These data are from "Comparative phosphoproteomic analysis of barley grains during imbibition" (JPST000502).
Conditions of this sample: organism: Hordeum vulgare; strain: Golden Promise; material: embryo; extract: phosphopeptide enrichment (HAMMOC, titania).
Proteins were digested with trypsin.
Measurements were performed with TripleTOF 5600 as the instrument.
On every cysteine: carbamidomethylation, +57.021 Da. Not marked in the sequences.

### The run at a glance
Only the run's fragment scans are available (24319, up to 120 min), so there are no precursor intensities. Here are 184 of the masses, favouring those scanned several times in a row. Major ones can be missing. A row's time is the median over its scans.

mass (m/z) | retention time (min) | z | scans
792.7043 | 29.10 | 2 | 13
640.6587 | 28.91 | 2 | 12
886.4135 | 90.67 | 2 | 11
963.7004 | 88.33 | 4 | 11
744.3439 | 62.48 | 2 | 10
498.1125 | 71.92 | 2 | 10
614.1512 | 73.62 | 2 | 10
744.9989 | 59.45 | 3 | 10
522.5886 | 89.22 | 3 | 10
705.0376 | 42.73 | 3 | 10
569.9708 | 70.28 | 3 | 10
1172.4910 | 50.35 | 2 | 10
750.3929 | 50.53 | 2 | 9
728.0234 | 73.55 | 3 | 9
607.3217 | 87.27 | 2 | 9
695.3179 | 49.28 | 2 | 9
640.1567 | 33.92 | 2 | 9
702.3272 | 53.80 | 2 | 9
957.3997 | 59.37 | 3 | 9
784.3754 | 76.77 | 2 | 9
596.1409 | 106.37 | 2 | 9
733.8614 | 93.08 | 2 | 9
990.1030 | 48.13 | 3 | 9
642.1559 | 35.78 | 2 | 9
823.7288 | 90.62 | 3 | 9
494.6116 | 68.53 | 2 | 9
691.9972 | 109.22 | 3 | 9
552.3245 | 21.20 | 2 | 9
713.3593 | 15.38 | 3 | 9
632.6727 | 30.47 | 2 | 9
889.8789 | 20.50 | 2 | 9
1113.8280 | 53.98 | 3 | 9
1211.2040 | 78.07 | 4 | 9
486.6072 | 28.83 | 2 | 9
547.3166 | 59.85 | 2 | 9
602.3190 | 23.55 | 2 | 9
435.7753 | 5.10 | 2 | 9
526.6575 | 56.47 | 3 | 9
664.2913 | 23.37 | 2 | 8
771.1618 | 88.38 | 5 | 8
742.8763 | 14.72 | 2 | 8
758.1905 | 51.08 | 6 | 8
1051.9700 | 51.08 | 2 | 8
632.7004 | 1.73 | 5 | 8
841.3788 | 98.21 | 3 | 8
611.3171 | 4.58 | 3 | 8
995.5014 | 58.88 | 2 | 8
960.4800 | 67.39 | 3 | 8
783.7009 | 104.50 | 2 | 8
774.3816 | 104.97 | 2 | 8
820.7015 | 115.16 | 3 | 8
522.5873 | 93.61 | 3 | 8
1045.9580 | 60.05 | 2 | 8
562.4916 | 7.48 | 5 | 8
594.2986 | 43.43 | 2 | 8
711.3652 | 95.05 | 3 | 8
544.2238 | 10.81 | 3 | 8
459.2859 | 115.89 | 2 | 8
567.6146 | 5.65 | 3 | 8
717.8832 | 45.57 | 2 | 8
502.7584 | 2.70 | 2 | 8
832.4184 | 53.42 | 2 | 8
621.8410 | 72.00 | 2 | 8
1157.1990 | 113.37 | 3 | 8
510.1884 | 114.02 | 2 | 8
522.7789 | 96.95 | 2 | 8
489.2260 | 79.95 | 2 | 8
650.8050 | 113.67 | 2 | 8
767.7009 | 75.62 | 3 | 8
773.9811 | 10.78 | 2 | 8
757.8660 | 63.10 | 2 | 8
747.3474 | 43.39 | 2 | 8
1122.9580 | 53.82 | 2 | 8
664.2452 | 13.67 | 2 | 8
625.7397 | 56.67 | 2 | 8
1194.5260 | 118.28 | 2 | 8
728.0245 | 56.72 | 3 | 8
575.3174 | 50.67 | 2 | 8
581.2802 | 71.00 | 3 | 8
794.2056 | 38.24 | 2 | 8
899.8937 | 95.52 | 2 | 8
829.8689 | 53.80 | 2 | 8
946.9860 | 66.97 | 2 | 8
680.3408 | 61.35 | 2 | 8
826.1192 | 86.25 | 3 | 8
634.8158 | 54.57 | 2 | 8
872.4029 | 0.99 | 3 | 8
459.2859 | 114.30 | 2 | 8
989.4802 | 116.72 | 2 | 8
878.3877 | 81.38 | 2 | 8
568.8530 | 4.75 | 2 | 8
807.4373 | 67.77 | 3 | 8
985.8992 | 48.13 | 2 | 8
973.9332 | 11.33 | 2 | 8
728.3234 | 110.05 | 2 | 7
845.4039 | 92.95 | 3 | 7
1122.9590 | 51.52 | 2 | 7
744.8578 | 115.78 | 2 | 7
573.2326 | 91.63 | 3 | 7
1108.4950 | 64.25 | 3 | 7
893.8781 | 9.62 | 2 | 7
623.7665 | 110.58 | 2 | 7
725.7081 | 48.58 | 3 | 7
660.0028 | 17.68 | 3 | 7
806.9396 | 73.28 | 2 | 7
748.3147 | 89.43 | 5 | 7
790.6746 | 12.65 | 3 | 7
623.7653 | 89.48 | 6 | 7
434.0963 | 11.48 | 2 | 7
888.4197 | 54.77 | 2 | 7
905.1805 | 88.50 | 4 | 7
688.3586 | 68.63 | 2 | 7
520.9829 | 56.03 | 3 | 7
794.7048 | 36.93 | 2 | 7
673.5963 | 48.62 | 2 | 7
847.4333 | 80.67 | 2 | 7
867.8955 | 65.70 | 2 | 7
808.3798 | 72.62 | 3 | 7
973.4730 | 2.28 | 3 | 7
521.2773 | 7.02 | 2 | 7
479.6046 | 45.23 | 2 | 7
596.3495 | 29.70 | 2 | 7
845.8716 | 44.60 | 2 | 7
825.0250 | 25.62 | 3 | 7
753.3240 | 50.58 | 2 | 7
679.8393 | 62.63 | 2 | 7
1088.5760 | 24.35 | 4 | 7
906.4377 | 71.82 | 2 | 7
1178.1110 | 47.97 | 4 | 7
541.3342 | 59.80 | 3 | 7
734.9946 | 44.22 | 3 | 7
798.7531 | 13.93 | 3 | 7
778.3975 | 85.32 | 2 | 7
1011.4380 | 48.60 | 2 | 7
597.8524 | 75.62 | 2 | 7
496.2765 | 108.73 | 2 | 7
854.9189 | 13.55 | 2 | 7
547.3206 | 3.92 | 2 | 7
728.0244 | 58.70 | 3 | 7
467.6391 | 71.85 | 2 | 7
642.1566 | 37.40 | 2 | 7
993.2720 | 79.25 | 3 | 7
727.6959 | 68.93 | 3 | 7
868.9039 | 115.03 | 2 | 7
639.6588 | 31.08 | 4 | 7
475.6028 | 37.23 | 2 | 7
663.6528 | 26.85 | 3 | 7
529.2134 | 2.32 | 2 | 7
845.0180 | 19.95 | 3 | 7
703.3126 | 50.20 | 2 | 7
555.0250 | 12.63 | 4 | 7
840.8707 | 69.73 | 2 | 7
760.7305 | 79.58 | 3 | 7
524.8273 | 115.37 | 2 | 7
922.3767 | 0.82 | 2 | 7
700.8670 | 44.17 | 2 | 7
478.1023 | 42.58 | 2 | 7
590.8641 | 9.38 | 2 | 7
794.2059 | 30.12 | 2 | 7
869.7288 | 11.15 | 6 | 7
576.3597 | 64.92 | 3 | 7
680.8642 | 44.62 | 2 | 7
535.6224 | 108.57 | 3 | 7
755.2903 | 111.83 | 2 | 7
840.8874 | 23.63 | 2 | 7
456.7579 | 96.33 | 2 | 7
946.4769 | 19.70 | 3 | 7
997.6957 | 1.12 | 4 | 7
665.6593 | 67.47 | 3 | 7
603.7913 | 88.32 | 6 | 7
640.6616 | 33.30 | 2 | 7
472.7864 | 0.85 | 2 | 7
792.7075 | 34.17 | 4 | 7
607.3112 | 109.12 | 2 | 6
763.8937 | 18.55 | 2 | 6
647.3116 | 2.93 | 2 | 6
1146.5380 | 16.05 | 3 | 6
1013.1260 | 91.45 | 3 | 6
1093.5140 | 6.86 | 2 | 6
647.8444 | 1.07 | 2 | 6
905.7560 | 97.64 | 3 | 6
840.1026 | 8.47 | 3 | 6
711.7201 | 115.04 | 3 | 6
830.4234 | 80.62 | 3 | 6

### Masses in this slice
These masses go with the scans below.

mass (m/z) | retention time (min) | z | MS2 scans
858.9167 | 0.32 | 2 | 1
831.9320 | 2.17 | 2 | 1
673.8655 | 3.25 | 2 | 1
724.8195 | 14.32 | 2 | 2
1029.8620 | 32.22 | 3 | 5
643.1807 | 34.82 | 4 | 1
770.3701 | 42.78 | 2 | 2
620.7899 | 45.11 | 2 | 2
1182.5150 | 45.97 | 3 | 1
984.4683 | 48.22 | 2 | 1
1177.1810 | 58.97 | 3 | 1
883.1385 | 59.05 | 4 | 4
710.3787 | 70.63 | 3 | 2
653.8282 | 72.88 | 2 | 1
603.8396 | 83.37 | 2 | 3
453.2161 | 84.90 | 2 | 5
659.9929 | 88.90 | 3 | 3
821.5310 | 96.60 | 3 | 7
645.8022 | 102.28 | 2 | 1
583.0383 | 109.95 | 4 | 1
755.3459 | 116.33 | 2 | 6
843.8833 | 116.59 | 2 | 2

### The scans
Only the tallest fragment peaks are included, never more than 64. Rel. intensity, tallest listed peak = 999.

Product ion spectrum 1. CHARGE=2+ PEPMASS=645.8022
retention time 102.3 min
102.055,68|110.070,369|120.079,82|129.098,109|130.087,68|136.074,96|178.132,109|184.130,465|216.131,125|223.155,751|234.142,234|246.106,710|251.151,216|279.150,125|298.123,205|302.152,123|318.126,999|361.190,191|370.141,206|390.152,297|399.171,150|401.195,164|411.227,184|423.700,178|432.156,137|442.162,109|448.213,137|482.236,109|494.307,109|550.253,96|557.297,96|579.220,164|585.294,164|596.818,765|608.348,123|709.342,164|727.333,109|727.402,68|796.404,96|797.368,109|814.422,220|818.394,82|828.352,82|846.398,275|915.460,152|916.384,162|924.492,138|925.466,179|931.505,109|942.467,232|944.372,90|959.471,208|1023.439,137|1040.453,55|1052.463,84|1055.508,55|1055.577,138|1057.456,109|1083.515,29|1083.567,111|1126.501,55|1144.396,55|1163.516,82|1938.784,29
Fragment matches: 596.82 precursor-H3PO4++; 223.16 a2; 110.07 immonium H; 390.15 b6-H2O++; 846.40 b7-H3PO4; 234.14 y2; 942.47 y8-H3PO4; 814.42 y7-H3PO4; 251.15 b2; 959.47 b8-H3PO4; 423.70 b7-H3PO4++; 585.29 b5-H3PO4; 916.38 a7; 1055.58 y9-H3PO4; 1023.44 y8-NH3; 216.13 y2-H2O; 608.35 y5; 494.31 y4; 1057.46 b8; 944.37 b7; 120.08 immonium F; 130.09 y1-NH3; 727.40 y6-H2O; 1040.45 y8; 1126.50 b9-H2O
Peptide: HIQS[Phospho]HNFLSK
Match confidence: near certain, 99%
Alternative assignments: n/a

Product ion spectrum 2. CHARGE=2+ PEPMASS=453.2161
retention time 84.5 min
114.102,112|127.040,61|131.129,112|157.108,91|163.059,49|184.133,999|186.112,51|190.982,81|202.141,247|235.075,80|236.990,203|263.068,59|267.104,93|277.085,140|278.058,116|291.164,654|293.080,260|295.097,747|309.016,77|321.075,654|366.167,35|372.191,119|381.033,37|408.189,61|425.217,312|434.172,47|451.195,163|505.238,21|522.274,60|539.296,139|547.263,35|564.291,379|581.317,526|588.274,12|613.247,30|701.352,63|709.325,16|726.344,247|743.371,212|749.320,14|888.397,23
Fragment matches: none
Peptide: no confident match

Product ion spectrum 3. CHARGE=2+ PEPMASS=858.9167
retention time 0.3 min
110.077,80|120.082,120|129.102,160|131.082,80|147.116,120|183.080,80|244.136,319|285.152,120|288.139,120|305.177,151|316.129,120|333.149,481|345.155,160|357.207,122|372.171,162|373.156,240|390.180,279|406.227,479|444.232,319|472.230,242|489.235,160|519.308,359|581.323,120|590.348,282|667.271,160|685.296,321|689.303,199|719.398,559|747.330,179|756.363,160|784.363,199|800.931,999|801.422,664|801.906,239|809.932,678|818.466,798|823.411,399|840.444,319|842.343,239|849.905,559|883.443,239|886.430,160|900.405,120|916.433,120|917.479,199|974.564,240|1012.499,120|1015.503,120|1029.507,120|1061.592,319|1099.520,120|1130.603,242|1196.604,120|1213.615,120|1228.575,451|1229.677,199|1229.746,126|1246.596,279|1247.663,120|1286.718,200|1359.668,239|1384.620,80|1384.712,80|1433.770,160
Fragment matches: 818.47 y8; 809.93 precursor-H3PO4++; 801.42 y8-NH3; 719.40 y7; 849.91 precursor-H2O++; 406.23 y4; 1228.58 y12; 519.31 y5; 1061.59 y11; 590.35 y6; 390.18 b4; 1130.60 y12-H3PO4; 974.56 y10; 373.16 b4-NH3; 1286.72 y14-H3PO4; 1229.68 y13-H3PO4; 372.17 b4-H2O; 129.10 y1-H2O; 1433.77 y15-H3PO4; 305.18 y3; 1213.62 b13-H3PO4; 120.08 immonium F; 316.13 b3-NH3; 1029.51 b11-H3PO4
Peptide: QGFGVS[Phospho]SGVVEAITSAK
Match confidence: very likely, 95%
Alternative assignments: n/a

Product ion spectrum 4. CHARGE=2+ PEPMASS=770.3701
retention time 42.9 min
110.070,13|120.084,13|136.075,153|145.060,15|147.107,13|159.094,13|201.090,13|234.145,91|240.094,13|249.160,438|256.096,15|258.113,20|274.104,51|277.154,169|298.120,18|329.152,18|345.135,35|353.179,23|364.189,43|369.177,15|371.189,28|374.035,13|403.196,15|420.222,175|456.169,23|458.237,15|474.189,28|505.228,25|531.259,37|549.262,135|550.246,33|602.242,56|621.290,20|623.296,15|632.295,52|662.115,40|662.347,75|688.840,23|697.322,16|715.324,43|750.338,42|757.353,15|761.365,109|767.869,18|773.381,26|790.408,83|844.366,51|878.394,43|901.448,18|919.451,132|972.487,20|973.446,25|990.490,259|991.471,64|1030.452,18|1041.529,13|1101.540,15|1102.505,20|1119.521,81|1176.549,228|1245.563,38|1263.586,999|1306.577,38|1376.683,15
Fragment matches: 1263.59 y11; 249.16 a2; 990.49 y8; 1176.55 y10; 420.22 y3; 277.15 b2; 136.08 immonium Y; 549.26 y4; 919.45 y7; 761.37 precursor-H2O++; 234.15 y2; 790.41 y6; 1119.52 y9; 662.35 y5; 991.47 b9; 632.30 y11++; 274.10 internal SGE; 878.39 b8; 364.19 b3; 750.34 b7; 1245.56 y11-H2O; 1306.58 b11; 531.26 y4-H2O; 550.25 b5; 773.38 y6-NH3; 973.45 b9-H2O; 688.84 y12++; 621.29 b6; 972.49 y8-H2O; 1102.51 b10-H2O; 901.45 y7-H2O; 403.20 b4-H2O; 1376.68 y12; 145.06 internal SG; 623.30 y11-H2O++; 1101.54 y9-H2O; 159.09 immonium W
Peptide: YLSGEAEQIEWSK
Match confidence: near certain, 99%
Alternative assignments: n/a

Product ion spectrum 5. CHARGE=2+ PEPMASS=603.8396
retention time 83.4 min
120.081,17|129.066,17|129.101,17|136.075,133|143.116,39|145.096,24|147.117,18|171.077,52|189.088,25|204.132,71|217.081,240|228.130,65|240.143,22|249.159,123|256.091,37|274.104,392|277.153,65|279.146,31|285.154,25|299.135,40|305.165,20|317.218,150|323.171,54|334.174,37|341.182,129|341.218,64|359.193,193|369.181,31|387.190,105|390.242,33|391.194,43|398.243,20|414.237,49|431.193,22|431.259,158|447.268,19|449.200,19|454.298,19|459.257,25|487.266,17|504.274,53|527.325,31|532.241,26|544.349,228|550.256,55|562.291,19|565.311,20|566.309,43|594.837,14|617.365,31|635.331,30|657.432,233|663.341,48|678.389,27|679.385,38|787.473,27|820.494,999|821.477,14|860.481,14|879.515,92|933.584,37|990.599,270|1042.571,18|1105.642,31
Fragment matches: 820.49 y7; 274.10 b3; 990.60 y9; 217.08 b2; 657.43 y6; 544.35 y5; 359.19 a4; 431.26 y4; 317.22 y3; 136.08 immonium Y; 387.19 b4; 204.13 y2; 341.22 internal IIN; 550.26 b5; 414.24 y4-NH3; 663.34 b6; 256.09 b3-H2O; 933.58 y8; 390.24 internal IYI; 369.18 b4-H2O; 527.33 y5-NH3; 1105.64 y10; 532.24 b5-H2O; 285.15 internal NLG; 189.09 a2; 398.24 internal INLG; 1042.57 b10-H2O; 129.10 y1-H2O; 594.84 precursor-H2O++
Peptide: TDGIYIINLGK
Match confidence: near certain, 99%
Alternative assignments: n/a

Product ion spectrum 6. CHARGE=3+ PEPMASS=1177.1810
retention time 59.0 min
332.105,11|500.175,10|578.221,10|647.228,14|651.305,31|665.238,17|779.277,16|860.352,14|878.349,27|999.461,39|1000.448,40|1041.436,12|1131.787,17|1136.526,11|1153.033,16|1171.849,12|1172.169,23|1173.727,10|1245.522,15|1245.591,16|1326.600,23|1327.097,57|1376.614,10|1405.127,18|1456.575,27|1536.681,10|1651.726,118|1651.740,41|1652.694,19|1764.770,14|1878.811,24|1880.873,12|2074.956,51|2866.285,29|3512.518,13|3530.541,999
Fragment matches: 1651.73 y14; 1327.10 y23++ isotope; 2074.96 y18; 999.46 y8; 651.31 y5; 878.35 b9; 1878.81 b18; 1326.60 y23++; 665.24 b6; 779.28 b8; 647.23 b6-H2O; 860.35 b9-H2O; 1764.77 b17; 1041.44 b10; 332.11 b3; 1136.53 y9; 1536.68 y13-H2O
Peptide: SDEEGFGGVYGQNDPVLNPGTEMHPNHPEYDK
Match confidence: very likely, 90%
Alternative assignments: n/a

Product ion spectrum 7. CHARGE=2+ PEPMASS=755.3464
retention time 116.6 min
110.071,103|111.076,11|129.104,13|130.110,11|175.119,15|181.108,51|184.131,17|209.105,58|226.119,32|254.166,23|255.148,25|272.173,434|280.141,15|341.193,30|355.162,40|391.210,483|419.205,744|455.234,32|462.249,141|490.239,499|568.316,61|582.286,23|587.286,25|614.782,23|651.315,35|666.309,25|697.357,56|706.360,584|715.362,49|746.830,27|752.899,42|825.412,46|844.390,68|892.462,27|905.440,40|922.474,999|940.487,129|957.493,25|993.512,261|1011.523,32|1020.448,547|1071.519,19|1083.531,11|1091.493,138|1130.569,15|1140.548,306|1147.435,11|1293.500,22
Fragment matches: 922.47 y8-H3PO4; 419.21 b4; 706.36 precursor-H3PO4++; 1020.45 y8; 490.24 b5; 391.21 a4; 272.17 y2; 1140.55 b11-H3PO4; 993.51 y9-H3PO4; 462.25 a5; 1091.49 y9; 110.07 immonium H; 844.39 b8; 568.32 y5-H3PO4; 209.11 internal AH; 697.36 y6-H3PO4; 181.11 internal AH-CO; 715.36 b7; 825.41 y7-H3PO4; 355.16 internal PQE; 455.23 y4-H3PO4; 226.12 internal PQ; 341.19 y3-H3PO4; 746.83 precursor-NH3++; 255.15 y2-NH3; 587.29 b6; 666.31 y5; 957.49 b9; 582.29 internal PQELN; 614.78 y10++; 1071.52 b10; 175.12 y1; 280.14 internal AHA; 1130.57 y10-H3PO4; 111.08 immonium H isotope
Peptide: [Gln->pyro-Glu]-QVAHAPQELNS[Phospho]PR
Match confidence: near certain, 99%
Alternative assignments: n/a

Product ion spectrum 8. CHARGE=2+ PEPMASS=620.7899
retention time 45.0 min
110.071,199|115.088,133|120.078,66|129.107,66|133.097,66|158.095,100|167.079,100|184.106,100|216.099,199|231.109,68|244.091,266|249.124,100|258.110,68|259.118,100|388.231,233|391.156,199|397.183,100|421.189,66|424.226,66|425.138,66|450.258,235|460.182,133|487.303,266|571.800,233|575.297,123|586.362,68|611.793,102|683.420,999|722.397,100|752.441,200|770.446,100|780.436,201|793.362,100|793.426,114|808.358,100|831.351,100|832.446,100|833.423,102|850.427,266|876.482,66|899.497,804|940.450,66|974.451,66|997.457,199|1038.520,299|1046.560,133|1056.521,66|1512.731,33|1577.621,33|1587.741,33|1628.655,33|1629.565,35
Fragment matches: 683.42 y6; 899.50 y8-H3PO4; 244.09 b2; 487.30 y4; 850.43 y7; 450.26 y8-H3PO4++; 388.23 y3; 571.80 precursor-H3PO4++; 752.44 y7-H3PO4; 216.10 a2; 391.16 b3; 460.18 b4-H3PO4; 611.79 precursor-H2O++; 158.10 y1-NH3; 586.36 y5
Peptide: NEFS[Phospho]PVVNVR
Match confidence: near certain, 99%
Alternative assignments: n/a

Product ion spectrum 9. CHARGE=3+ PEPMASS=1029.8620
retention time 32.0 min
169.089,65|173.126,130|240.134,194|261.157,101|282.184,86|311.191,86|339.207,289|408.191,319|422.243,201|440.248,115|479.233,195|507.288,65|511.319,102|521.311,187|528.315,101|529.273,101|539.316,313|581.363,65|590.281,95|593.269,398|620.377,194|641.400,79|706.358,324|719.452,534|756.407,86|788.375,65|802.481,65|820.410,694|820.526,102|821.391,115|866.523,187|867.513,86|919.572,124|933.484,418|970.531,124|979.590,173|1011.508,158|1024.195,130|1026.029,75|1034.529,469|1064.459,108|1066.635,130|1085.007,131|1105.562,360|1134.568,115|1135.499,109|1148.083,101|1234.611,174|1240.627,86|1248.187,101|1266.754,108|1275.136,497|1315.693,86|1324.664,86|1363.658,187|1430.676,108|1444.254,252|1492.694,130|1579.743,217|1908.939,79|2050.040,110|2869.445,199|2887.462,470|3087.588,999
Fragment matches: 3087.59 precursor; 820.41 y7; 1275.14 y24++; 2887.46 y28; 1034.53 y9; 933.48 y8; 593.27 y5; 1105.56 y10; 706.36 y6; 408.19 y3; 539.32 b6; 339.21 internal VPAA; 1444.25 y28++; 1579.74 y14; 422.24 b5-H2O; 2869.45 y28-H2O; 479.23 y4; 240.13 internal PAA; 1363.66 y12; 521.31 b6-H2O; 1234.61 y11; 1085.01 y20++; 173.13 a2; 1024.20 precursor-NH3+++; 1066.64 b11; 1492.69 y13; 919.57 b10; 970.53 y9-CH4SO; 440.25 b5; 1266.75 b13; 261.16 y2; 529.27 y5-CH4SO; 282.18 internal PAI; 756.41 y7-CH4SO; 1324.66 y25++; 641.40 internal PAIVFL; 802.48 b9-H2O
Peptide: TVPAAVPAIVFLSGGQSEEEATLNLNAM[Oxidation]NK
Match confidence: near certain, 99%
Alternative assignments: n/a

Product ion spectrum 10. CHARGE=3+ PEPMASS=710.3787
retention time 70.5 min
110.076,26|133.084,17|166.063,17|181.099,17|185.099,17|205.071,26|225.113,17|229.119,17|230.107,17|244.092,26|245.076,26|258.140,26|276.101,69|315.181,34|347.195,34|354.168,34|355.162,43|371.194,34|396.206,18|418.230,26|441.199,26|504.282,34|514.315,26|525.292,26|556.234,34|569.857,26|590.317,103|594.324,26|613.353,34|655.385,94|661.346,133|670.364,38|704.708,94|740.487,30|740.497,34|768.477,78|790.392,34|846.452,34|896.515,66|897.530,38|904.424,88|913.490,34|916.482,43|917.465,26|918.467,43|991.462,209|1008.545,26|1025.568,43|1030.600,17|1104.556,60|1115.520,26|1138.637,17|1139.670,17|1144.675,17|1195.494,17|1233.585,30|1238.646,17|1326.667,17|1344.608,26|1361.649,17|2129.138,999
Fragment matches: 991.46 y10; 661.35 y7; 590.32 y6; 655.39 b5; 704.71 precursor-NH3+++; 904.42 y9; 768.48 b6; 896.52 b7; 1104.56 y11; 1025.57 b8; 918.47 b17-H2O++; 670.36 b11++; 347.20 y3; 371.19 internal EQI; 504.28 b8-H2O++; 613.35 b10++; 790.39 y8; 1233.59 y12; 258.14 y2-H2O; 244.09 internal NE; 418.23 y4; 1008.55 b8-NH3; 1344.61 y13-NH3; 1138.64 b9; 1361.65 y13
Peptide: KREQILQELSNEATAAAEK
Match confidence: near certain, 99%
Alternative assignments: n/a

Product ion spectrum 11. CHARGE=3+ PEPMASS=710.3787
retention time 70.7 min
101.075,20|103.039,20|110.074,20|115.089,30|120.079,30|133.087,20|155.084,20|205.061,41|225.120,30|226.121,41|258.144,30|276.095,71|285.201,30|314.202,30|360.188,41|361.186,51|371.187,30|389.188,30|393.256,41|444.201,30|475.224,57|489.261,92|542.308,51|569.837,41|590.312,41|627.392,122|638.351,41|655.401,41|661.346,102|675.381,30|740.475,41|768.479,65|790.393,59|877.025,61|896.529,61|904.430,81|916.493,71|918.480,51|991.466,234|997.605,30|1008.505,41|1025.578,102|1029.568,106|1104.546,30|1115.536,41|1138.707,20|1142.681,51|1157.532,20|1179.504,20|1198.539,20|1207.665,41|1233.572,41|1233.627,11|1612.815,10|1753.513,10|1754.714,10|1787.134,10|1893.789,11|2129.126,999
The same precursor as scan 10 and at about the same time. Shared peaks include that scan's b8, y6, y7, y8, y9, y10, y11 and y12.
Fragment matches: 2129.13 precursor; 991.47 y10; 627.39 a5; 1025.58 b8; 661.35 y7; 489.26 y5; 904.43 y9; 768.48 b6; 896.53 b7; 790.39 y8; 542.31 b4; 918.48 b17-H2O++; 1233.57 y12; 569.84 b9++; 590.31 y6; 638.35 b5-NH3; 655.40 b5; 740.48 a6; 1207.67 b10-H2O; 258.14 y2-H2O; 285.20 b2; 444.20 y9-NH3++; 1104.55 y11
Peptide: KREQILQELSNEATAAAEK
Match confidence: near certain, 99%
Alternative assignments: n/a

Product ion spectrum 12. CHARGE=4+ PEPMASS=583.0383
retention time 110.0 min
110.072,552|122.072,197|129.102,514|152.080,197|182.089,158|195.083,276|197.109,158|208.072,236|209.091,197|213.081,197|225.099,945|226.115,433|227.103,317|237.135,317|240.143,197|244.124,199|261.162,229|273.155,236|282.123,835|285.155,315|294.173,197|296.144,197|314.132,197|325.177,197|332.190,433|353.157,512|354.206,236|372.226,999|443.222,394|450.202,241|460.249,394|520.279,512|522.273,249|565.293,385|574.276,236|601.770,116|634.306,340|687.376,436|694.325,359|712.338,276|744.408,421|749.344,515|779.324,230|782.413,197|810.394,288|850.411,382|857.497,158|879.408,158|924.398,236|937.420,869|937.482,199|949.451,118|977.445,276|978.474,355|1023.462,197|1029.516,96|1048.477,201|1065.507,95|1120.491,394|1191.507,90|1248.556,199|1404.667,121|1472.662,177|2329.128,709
Fragment matches: 225.10 b2; 282.12 b3; 2329.13 precursor; 110.07 immonium H; 129.10 y1-H2O; 353.16 b4; 687.38 y6; 332.19 y3; 744.41 y7; 443.22 y4-NH3; 460.25 y4; 285.16 internal LGN; 450.20 b5; 779.32 b8; 244.12 y2-NH3; 1472.66 b14; 857.50 y8; 1029.52 y10
Peptide: SHGAPVDDERHVGDLGNIQANK
Match confidence: near certain, 99%
Alternative assignments: n/a
Likely interfering peptide: SGKVPDPESTDNPEFK (3+, m/z 582.95): 273.16 b3; 372.23 b4; 520.28 y4; 749.34 y6; 810.39 b8; 937.42 y8

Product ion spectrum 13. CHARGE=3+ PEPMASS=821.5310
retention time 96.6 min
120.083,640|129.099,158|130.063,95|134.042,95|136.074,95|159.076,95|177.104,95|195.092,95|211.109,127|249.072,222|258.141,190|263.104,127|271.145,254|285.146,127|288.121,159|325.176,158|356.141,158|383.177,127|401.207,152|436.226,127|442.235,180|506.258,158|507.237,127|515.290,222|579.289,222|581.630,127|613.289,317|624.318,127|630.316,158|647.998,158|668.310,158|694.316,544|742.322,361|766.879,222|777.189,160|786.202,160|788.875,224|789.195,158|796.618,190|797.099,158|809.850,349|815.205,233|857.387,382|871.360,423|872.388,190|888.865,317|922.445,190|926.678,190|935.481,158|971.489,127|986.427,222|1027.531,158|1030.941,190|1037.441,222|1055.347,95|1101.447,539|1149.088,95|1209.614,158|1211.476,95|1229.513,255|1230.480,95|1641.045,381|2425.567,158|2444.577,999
Fragment matches: none
Peptide: no peptide assigned

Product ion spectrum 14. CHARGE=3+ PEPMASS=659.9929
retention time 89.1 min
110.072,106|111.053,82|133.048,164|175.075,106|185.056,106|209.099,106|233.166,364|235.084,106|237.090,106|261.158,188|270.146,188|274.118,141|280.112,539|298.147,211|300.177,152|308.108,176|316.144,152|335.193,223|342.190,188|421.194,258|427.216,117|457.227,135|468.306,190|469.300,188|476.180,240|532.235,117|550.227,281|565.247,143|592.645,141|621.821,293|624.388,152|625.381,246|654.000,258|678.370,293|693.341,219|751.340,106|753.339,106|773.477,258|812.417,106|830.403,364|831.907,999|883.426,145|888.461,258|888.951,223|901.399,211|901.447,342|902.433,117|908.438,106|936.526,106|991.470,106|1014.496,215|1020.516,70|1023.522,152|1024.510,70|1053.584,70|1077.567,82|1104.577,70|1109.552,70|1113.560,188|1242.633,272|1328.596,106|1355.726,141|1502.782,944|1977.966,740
Fragment matches: 831.91 y14++; 1502.78 y13; 1977.97 precursor; 280.11 internal CF-CO; 233.17 internal FI-CO; 830.40 y7; 901.45 y8; 621.82 y11++; 678.37 y12++; 1242.63 y11; 888.46 y15++; 421.19 internal LCF; 654.00 precursor-H2O+++; 476.18 b4; 335.19 y3; 693.34 y6; 261.16 internal FI; 308.11 internal CF; 316.14 b3; 883.43 y8-H2O; 565.25 y5; 274.12 y5-H2O++; 1355.73 y12; 110.07 immonium H; 185.06 b2-H2O
Peptide: DSLCFIEVIAHKDDTSK
Match confidence: near certain, 99%
Alternative assignments: n/a

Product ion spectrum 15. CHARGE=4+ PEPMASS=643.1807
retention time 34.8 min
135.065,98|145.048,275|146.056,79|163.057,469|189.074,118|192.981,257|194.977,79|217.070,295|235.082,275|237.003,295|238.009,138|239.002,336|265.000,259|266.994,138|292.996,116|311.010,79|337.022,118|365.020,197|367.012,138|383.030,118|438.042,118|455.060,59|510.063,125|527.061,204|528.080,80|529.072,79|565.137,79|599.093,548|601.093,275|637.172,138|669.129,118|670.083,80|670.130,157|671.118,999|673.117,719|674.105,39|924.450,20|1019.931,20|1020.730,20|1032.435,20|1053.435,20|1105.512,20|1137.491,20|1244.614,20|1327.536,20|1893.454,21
Fragment matches: none
Peptide: unassigned

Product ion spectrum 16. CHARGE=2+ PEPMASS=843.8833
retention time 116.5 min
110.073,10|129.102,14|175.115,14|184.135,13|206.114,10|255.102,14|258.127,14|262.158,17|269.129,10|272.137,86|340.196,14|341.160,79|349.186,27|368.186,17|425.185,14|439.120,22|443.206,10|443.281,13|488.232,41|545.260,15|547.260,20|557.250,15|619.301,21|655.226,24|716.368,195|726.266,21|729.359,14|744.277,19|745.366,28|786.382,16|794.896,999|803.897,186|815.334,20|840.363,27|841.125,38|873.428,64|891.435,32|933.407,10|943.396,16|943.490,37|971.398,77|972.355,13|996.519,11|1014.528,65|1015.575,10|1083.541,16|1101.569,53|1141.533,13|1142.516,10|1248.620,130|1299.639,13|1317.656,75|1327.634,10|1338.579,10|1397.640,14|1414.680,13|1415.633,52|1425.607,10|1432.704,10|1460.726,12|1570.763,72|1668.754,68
Fragment matches: 794.90 precursor-H3PO4++; 716.37 y7; 1248.62 y12; 272.14 b2; 341.16 b3-H3PO4; 971.40 b8; 1317.66 y13-H3PO4; 1014.53 y10; 873.43 b8-H3PO4; 1101.57 y11; 1415.63 y13; 488.23 b4-H3PO4; 943.49 y9; 745.37 b7-H3PO4; 349.19 y3; 655.23 b5-H2O; 726.27 b6-H2O; 744.28 b6; 1083.54 y11-H2O; 545.26 y5-NH3; 1397.64 y13-H2O; 1414.68 b14-H3PO4; 1141.53 b11-H3PO4; 996.52 y10-H2O; 1432.70 y14-H3PO4; 1327.63 b13-H3PO4; 1338.58 b12; 1425.61 b13
Peptide: RDS[Phospho]FSAVQPGNVSSR
Match confidence: near certain, 99%
Alternative assignments: n/a

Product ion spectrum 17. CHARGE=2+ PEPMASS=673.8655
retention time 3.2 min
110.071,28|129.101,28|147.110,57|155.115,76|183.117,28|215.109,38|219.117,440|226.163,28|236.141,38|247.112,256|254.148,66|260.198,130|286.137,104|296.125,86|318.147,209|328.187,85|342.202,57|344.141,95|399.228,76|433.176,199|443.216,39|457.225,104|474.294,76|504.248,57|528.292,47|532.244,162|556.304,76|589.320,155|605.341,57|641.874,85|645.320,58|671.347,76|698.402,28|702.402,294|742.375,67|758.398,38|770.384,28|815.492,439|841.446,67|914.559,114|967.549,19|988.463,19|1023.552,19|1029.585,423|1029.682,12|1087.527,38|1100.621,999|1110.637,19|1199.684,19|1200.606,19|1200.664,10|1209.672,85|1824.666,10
Fragment matches: 1100.62 y10; 219.12 a2; 815.49 y7; 1029.59 y9; 702.40 y6; 247.11 b2; 318.15 b3; 433.18 b4; 532.24 b5; 589.32 y5; 260.20 y2; 914.56 y8; 328.19 internal DVL; 474.29 y4; 254.15 b3-CH4SO; 645.32 b6; 342.20 internal LLD; 504.25 a5; 443.22 internal LDDV; 758.40 b7; 1087.53 b10; 129.10 y1-H2O; 988.46 b9; 1199.68 y11; 1200.61 b11
Peptide: M[Oxidation]VADVLLDDVLK
Match confidence: near certain, 99%
Alternative assignments: n/a

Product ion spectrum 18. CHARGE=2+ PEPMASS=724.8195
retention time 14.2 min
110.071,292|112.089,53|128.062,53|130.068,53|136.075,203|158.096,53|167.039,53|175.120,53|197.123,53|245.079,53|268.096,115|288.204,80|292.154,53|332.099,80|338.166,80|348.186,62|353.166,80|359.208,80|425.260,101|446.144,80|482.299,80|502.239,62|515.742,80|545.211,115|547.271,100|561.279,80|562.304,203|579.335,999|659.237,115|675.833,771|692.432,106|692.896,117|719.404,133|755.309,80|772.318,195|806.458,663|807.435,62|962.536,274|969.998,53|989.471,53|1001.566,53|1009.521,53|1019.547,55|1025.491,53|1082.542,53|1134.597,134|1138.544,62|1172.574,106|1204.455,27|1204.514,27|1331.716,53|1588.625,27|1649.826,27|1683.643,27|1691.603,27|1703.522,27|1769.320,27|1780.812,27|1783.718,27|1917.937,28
Fragment matches: 579.34 y5; 675.83 precursor-H3PO4++; 806.46 y7; 110.07 immonium H; 962.54 y9; 562.30 y5-NH3; 772.32 b8-H3PO4; 1134.60 y11; 545.21 b6-H3PO4; 659.24 b7-H3PO4; 692.43 y6; 425.26 y3; 288.20 y2; 175.12 y1
Peptide: S[Phospho]M[Oxidation]DGGVNLPGHLR
Match confidence: near certain, 99%
Alternative assignments: n/a

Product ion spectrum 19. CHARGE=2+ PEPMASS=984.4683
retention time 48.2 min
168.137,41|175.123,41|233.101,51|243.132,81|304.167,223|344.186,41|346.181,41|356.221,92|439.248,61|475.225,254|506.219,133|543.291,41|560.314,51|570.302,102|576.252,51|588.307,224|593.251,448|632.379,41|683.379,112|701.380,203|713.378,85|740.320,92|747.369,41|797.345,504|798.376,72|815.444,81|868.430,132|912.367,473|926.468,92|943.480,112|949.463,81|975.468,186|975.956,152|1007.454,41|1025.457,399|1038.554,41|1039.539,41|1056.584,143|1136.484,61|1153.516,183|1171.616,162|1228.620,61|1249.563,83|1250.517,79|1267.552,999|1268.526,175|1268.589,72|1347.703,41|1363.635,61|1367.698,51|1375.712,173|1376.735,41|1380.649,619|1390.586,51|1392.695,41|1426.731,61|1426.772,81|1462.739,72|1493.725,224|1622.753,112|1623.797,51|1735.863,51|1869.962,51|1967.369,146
Fragment matches: 1267.55 y11; 1380.65 y12; 797.35 y7; 912.37 y8; 593.25 y5; 1025.46 y9; 475.23 b4; 1493.73 y13; 588.31 b5; 304.17 y2; 701.38 b6; 975.47 precursor-H2O++; 1153.52 y10; 1375.71 b12; 1171.62 b10; 975.96 precursor-NH3++; 1056.58 b9; 506.22 y4; 868.43 y15++; 943.48 b8; 1622.75 y14; 683.38 b6-H2O; 570.30 b5-H2O; 356.22 internal LEL; 740.32 y6; 926.47 b8-NH3; 1249.56 y11-H2O; 243.13 internal LE; 815.44 b7; 1250.52 y11-NH3; 1462.74 b13; 1136.48 y10-NH3; 1228.62 b11; 1363.64 y12-NH3; 560.31 a5; 1735.86 y15; 747.37 y13++; 346.18 b3; 1007.45 y9-H2O; 1038.55 b9-H2O; 1039.54 b9-NH3; 1347.70 a12
Peptide: TMLELLNQLDGFSSDER
Match confidence: near certain, 99%
Alternative assignments: n/a

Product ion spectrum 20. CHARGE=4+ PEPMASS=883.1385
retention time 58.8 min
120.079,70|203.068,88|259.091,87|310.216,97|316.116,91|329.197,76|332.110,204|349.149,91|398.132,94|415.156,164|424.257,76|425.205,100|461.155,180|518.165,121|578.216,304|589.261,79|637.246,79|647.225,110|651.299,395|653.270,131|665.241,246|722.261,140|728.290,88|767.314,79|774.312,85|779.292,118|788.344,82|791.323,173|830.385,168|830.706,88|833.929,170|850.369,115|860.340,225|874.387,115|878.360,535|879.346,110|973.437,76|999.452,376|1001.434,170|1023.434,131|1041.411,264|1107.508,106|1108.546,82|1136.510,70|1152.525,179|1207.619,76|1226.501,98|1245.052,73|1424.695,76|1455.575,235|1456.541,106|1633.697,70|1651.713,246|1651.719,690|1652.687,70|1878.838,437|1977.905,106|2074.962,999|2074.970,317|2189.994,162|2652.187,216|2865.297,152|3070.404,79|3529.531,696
The same neutral mass as scan 6, at another charge and at about the same time. Recurring here: scan 6's b8, b9, b18, y5, y8, y9, y14 and y18.
Fragment matches: 2074.96 y18; 3529.53 precursor; 1651.72 y14; 878.36 b9; 1878.84 b18; 651.30 y5; 999.45 y8; 1041.41 b10; 1651.71 b16; 665.24 b6; 1455.58 b14; 860.34 b9-H2O; 2652.19 y23; 332.11 b3; 461.16 b4; 1152.53 y20++; 830.39 y22+++; 415.16 internal GQND; 2189.99 y19; 2865.30 y26; 722.26 b7; 653.27 internal PGTEMH; 518.17 b5; 779.29 b8; 874.39 y15-H2O++; 647.23 b6-H2O; 1977.91 y17; 425.21 y3; 1226.50 b12; 310.22 internal PVL; 316.12 internal EEG; 349.15 internal YGQ; 203.07 b2; 259.09 internal EE; 788.34 y6; 589.26 y15+++; 637.25 a6; 424.26 internal PVLN; 1245.05 y22++; 1633.70 b16-H2O; 1136.51 y9; 120.08 immonium F
Peptide: SDEEGFGGVYGQNDPVLNPGTEMHPNHPEYDK
Match confidence: near certain, 99%
Alternative assignments: n/a

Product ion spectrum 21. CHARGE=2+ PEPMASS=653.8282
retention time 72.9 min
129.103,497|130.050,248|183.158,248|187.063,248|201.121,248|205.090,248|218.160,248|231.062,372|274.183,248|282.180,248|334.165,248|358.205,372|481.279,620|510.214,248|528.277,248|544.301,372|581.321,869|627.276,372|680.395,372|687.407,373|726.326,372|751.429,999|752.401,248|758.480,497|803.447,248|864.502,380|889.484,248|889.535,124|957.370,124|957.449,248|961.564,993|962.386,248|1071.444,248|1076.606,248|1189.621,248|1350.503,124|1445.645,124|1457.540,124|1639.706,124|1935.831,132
Fragment matches: 751.43 y7; 961.56 y9; 581.32 y5; 481.28 y9++; 129.10 y1-H2O; 864.50 y8; 231.06 b2; 680.40 y6; 726.33 b7; 282.18 internal PLA; 1076.61 y10
Peptide: DDDPLAVYAISK
Match confidence: near certain, 99%
Alternative assignments: n/a

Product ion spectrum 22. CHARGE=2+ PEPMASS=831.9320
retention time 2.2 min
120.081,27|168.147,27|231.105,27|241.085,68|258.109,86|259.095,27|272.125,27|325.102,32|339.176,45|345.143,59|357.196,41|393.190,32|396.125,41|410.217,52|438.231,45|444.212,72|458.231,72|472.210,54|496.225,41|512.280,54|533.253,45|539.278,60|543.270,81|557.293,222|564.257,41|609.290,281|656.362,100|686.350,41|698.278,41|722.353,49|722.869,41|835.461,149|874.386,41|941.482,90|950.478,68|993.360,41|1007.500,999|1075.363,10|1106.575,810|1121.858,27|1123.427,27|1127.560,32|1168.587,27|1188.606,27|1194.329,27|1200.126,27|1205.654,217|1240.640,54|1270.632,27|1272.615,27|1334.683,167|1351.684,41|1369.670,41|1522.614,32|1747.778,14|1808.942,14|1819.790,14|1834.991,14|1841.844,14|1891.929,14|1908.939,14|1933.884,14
Fragment matches: 1007.50 y9; 1106.58 y10; 609.29 y5; 557.29 b5; 1205.65 y11; 1334.68 y12; 835.46 y7; 656.36 b6; 941.48 b9; 258.11 internal QE; 444.21 internal SQEV; 458.23 b4; 950.48 y8; 539.28 b5-H2O; 345.14 internal SQE; 1240.64 b12; 722.87 y13-H2O++; 1351.68 b13-H2O; 1369.67 b13; 120.08 immonium F; 259.10 internal EE; 272.13 internal VGD; 1188.61 y11-NH3
Peptide: ISQEVVGDLLGEEFK
Match confidence: near certain, 99%
Alternative assignments: n/a

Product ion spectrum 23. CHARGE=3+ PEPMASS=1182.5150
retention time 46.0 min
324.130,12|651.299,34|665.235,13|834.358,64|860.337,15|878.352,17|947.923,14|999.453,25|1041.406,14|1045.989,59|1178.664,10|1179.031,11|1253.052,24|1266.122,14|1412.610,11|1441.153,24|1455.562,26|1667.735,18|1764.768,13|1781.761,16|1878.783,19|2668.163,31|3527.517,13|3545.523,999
Relative to scan 20, the neutral mass is about 16.00 Da heavier. Recurring here: that scan's b6, b9, b10, b14, y5 and y8. Shifted by that mass, divided by the ion's charge: that scan's y14 to 1667.74, y22++ to 1253.05, y23 to 2668.16.
Fragment matches: 3545.52 precursor; 834.36 y14++; 1045.99 y18++; 651.30 y5; 2668.16 y23; 1455.56 b14; 999.45 y8; 1253.05 y22++; 1441.15 y26++; 1878.78 b18; 1667.74 y14; 878.35 b9; 1781.76 y15; 860.34 b9-H2O; 1041.41 b10; 947.92 y16++; 665.24 b6; 1764.77 b17; 1412.61 y11
Peptide: SDEEGFGGVYGQNDPVLNPGTEM[Oxidation]HPNHPEYDK
Match confidence: very likely, 90%
Alternative assignments: n/a

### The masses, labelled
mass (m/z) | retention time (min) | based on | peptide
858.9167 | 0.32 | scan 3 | QGFGVS[Phospho]SGVVEAITSAK
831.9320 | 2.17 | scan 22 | ISQEVVGDLLGEEFK
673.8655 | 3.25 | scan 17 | M[Oxidation]VADVLLDDVLK
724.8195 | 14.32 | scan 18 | S[Phospho]M[Oxidation]DGGVNLPGHLR
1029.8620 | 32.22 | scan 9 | TVPAAVPAIVFLSGGQSEEEATLNLNAM[Oxidation]NK
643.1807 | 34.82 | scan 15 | no label
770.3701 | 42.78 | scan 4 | YLSGEAEQIEWSK
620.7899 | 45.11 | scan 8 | NEFS[Phospho]PVVNVR
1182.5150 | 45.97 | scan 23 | SDEEGFGGVYGQNDPVLNPGTEM[Oxidation]HPNHPEYDK
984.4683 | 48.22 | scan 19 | TMLELLNQLDGFSSDER
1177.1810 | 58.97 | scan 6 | SDEEGFGGVYGQNDPVLNPGTEMHPNHPEYDK
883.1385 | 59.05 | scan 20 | SDEEGFGGVYGQNDPVLNPGTEMHPNHPEYDK
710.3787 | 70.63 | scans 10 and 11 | KREQILQELSNEATAAAEK
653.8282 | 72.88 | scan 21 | DDDPLAVYAISK
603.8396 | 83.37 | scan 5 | TDGIYIINLGK
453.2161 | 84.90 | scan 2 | no label
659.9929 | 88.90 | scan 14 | DSLCFIEVIAHKDDTSK
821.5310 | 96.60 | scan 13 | no label
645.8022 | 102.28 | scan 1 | HIQS[Phospho]HNFLSK
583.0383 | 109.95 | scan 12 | SHGAPVDDERHVGDLGNIQANK
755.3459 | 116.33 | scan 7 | [Gln->pyro-Glu]-QVAHAPQELNS[Phospho]PR
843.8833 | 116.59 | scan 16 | RDS[Phospho]FSAVQPGNVSSR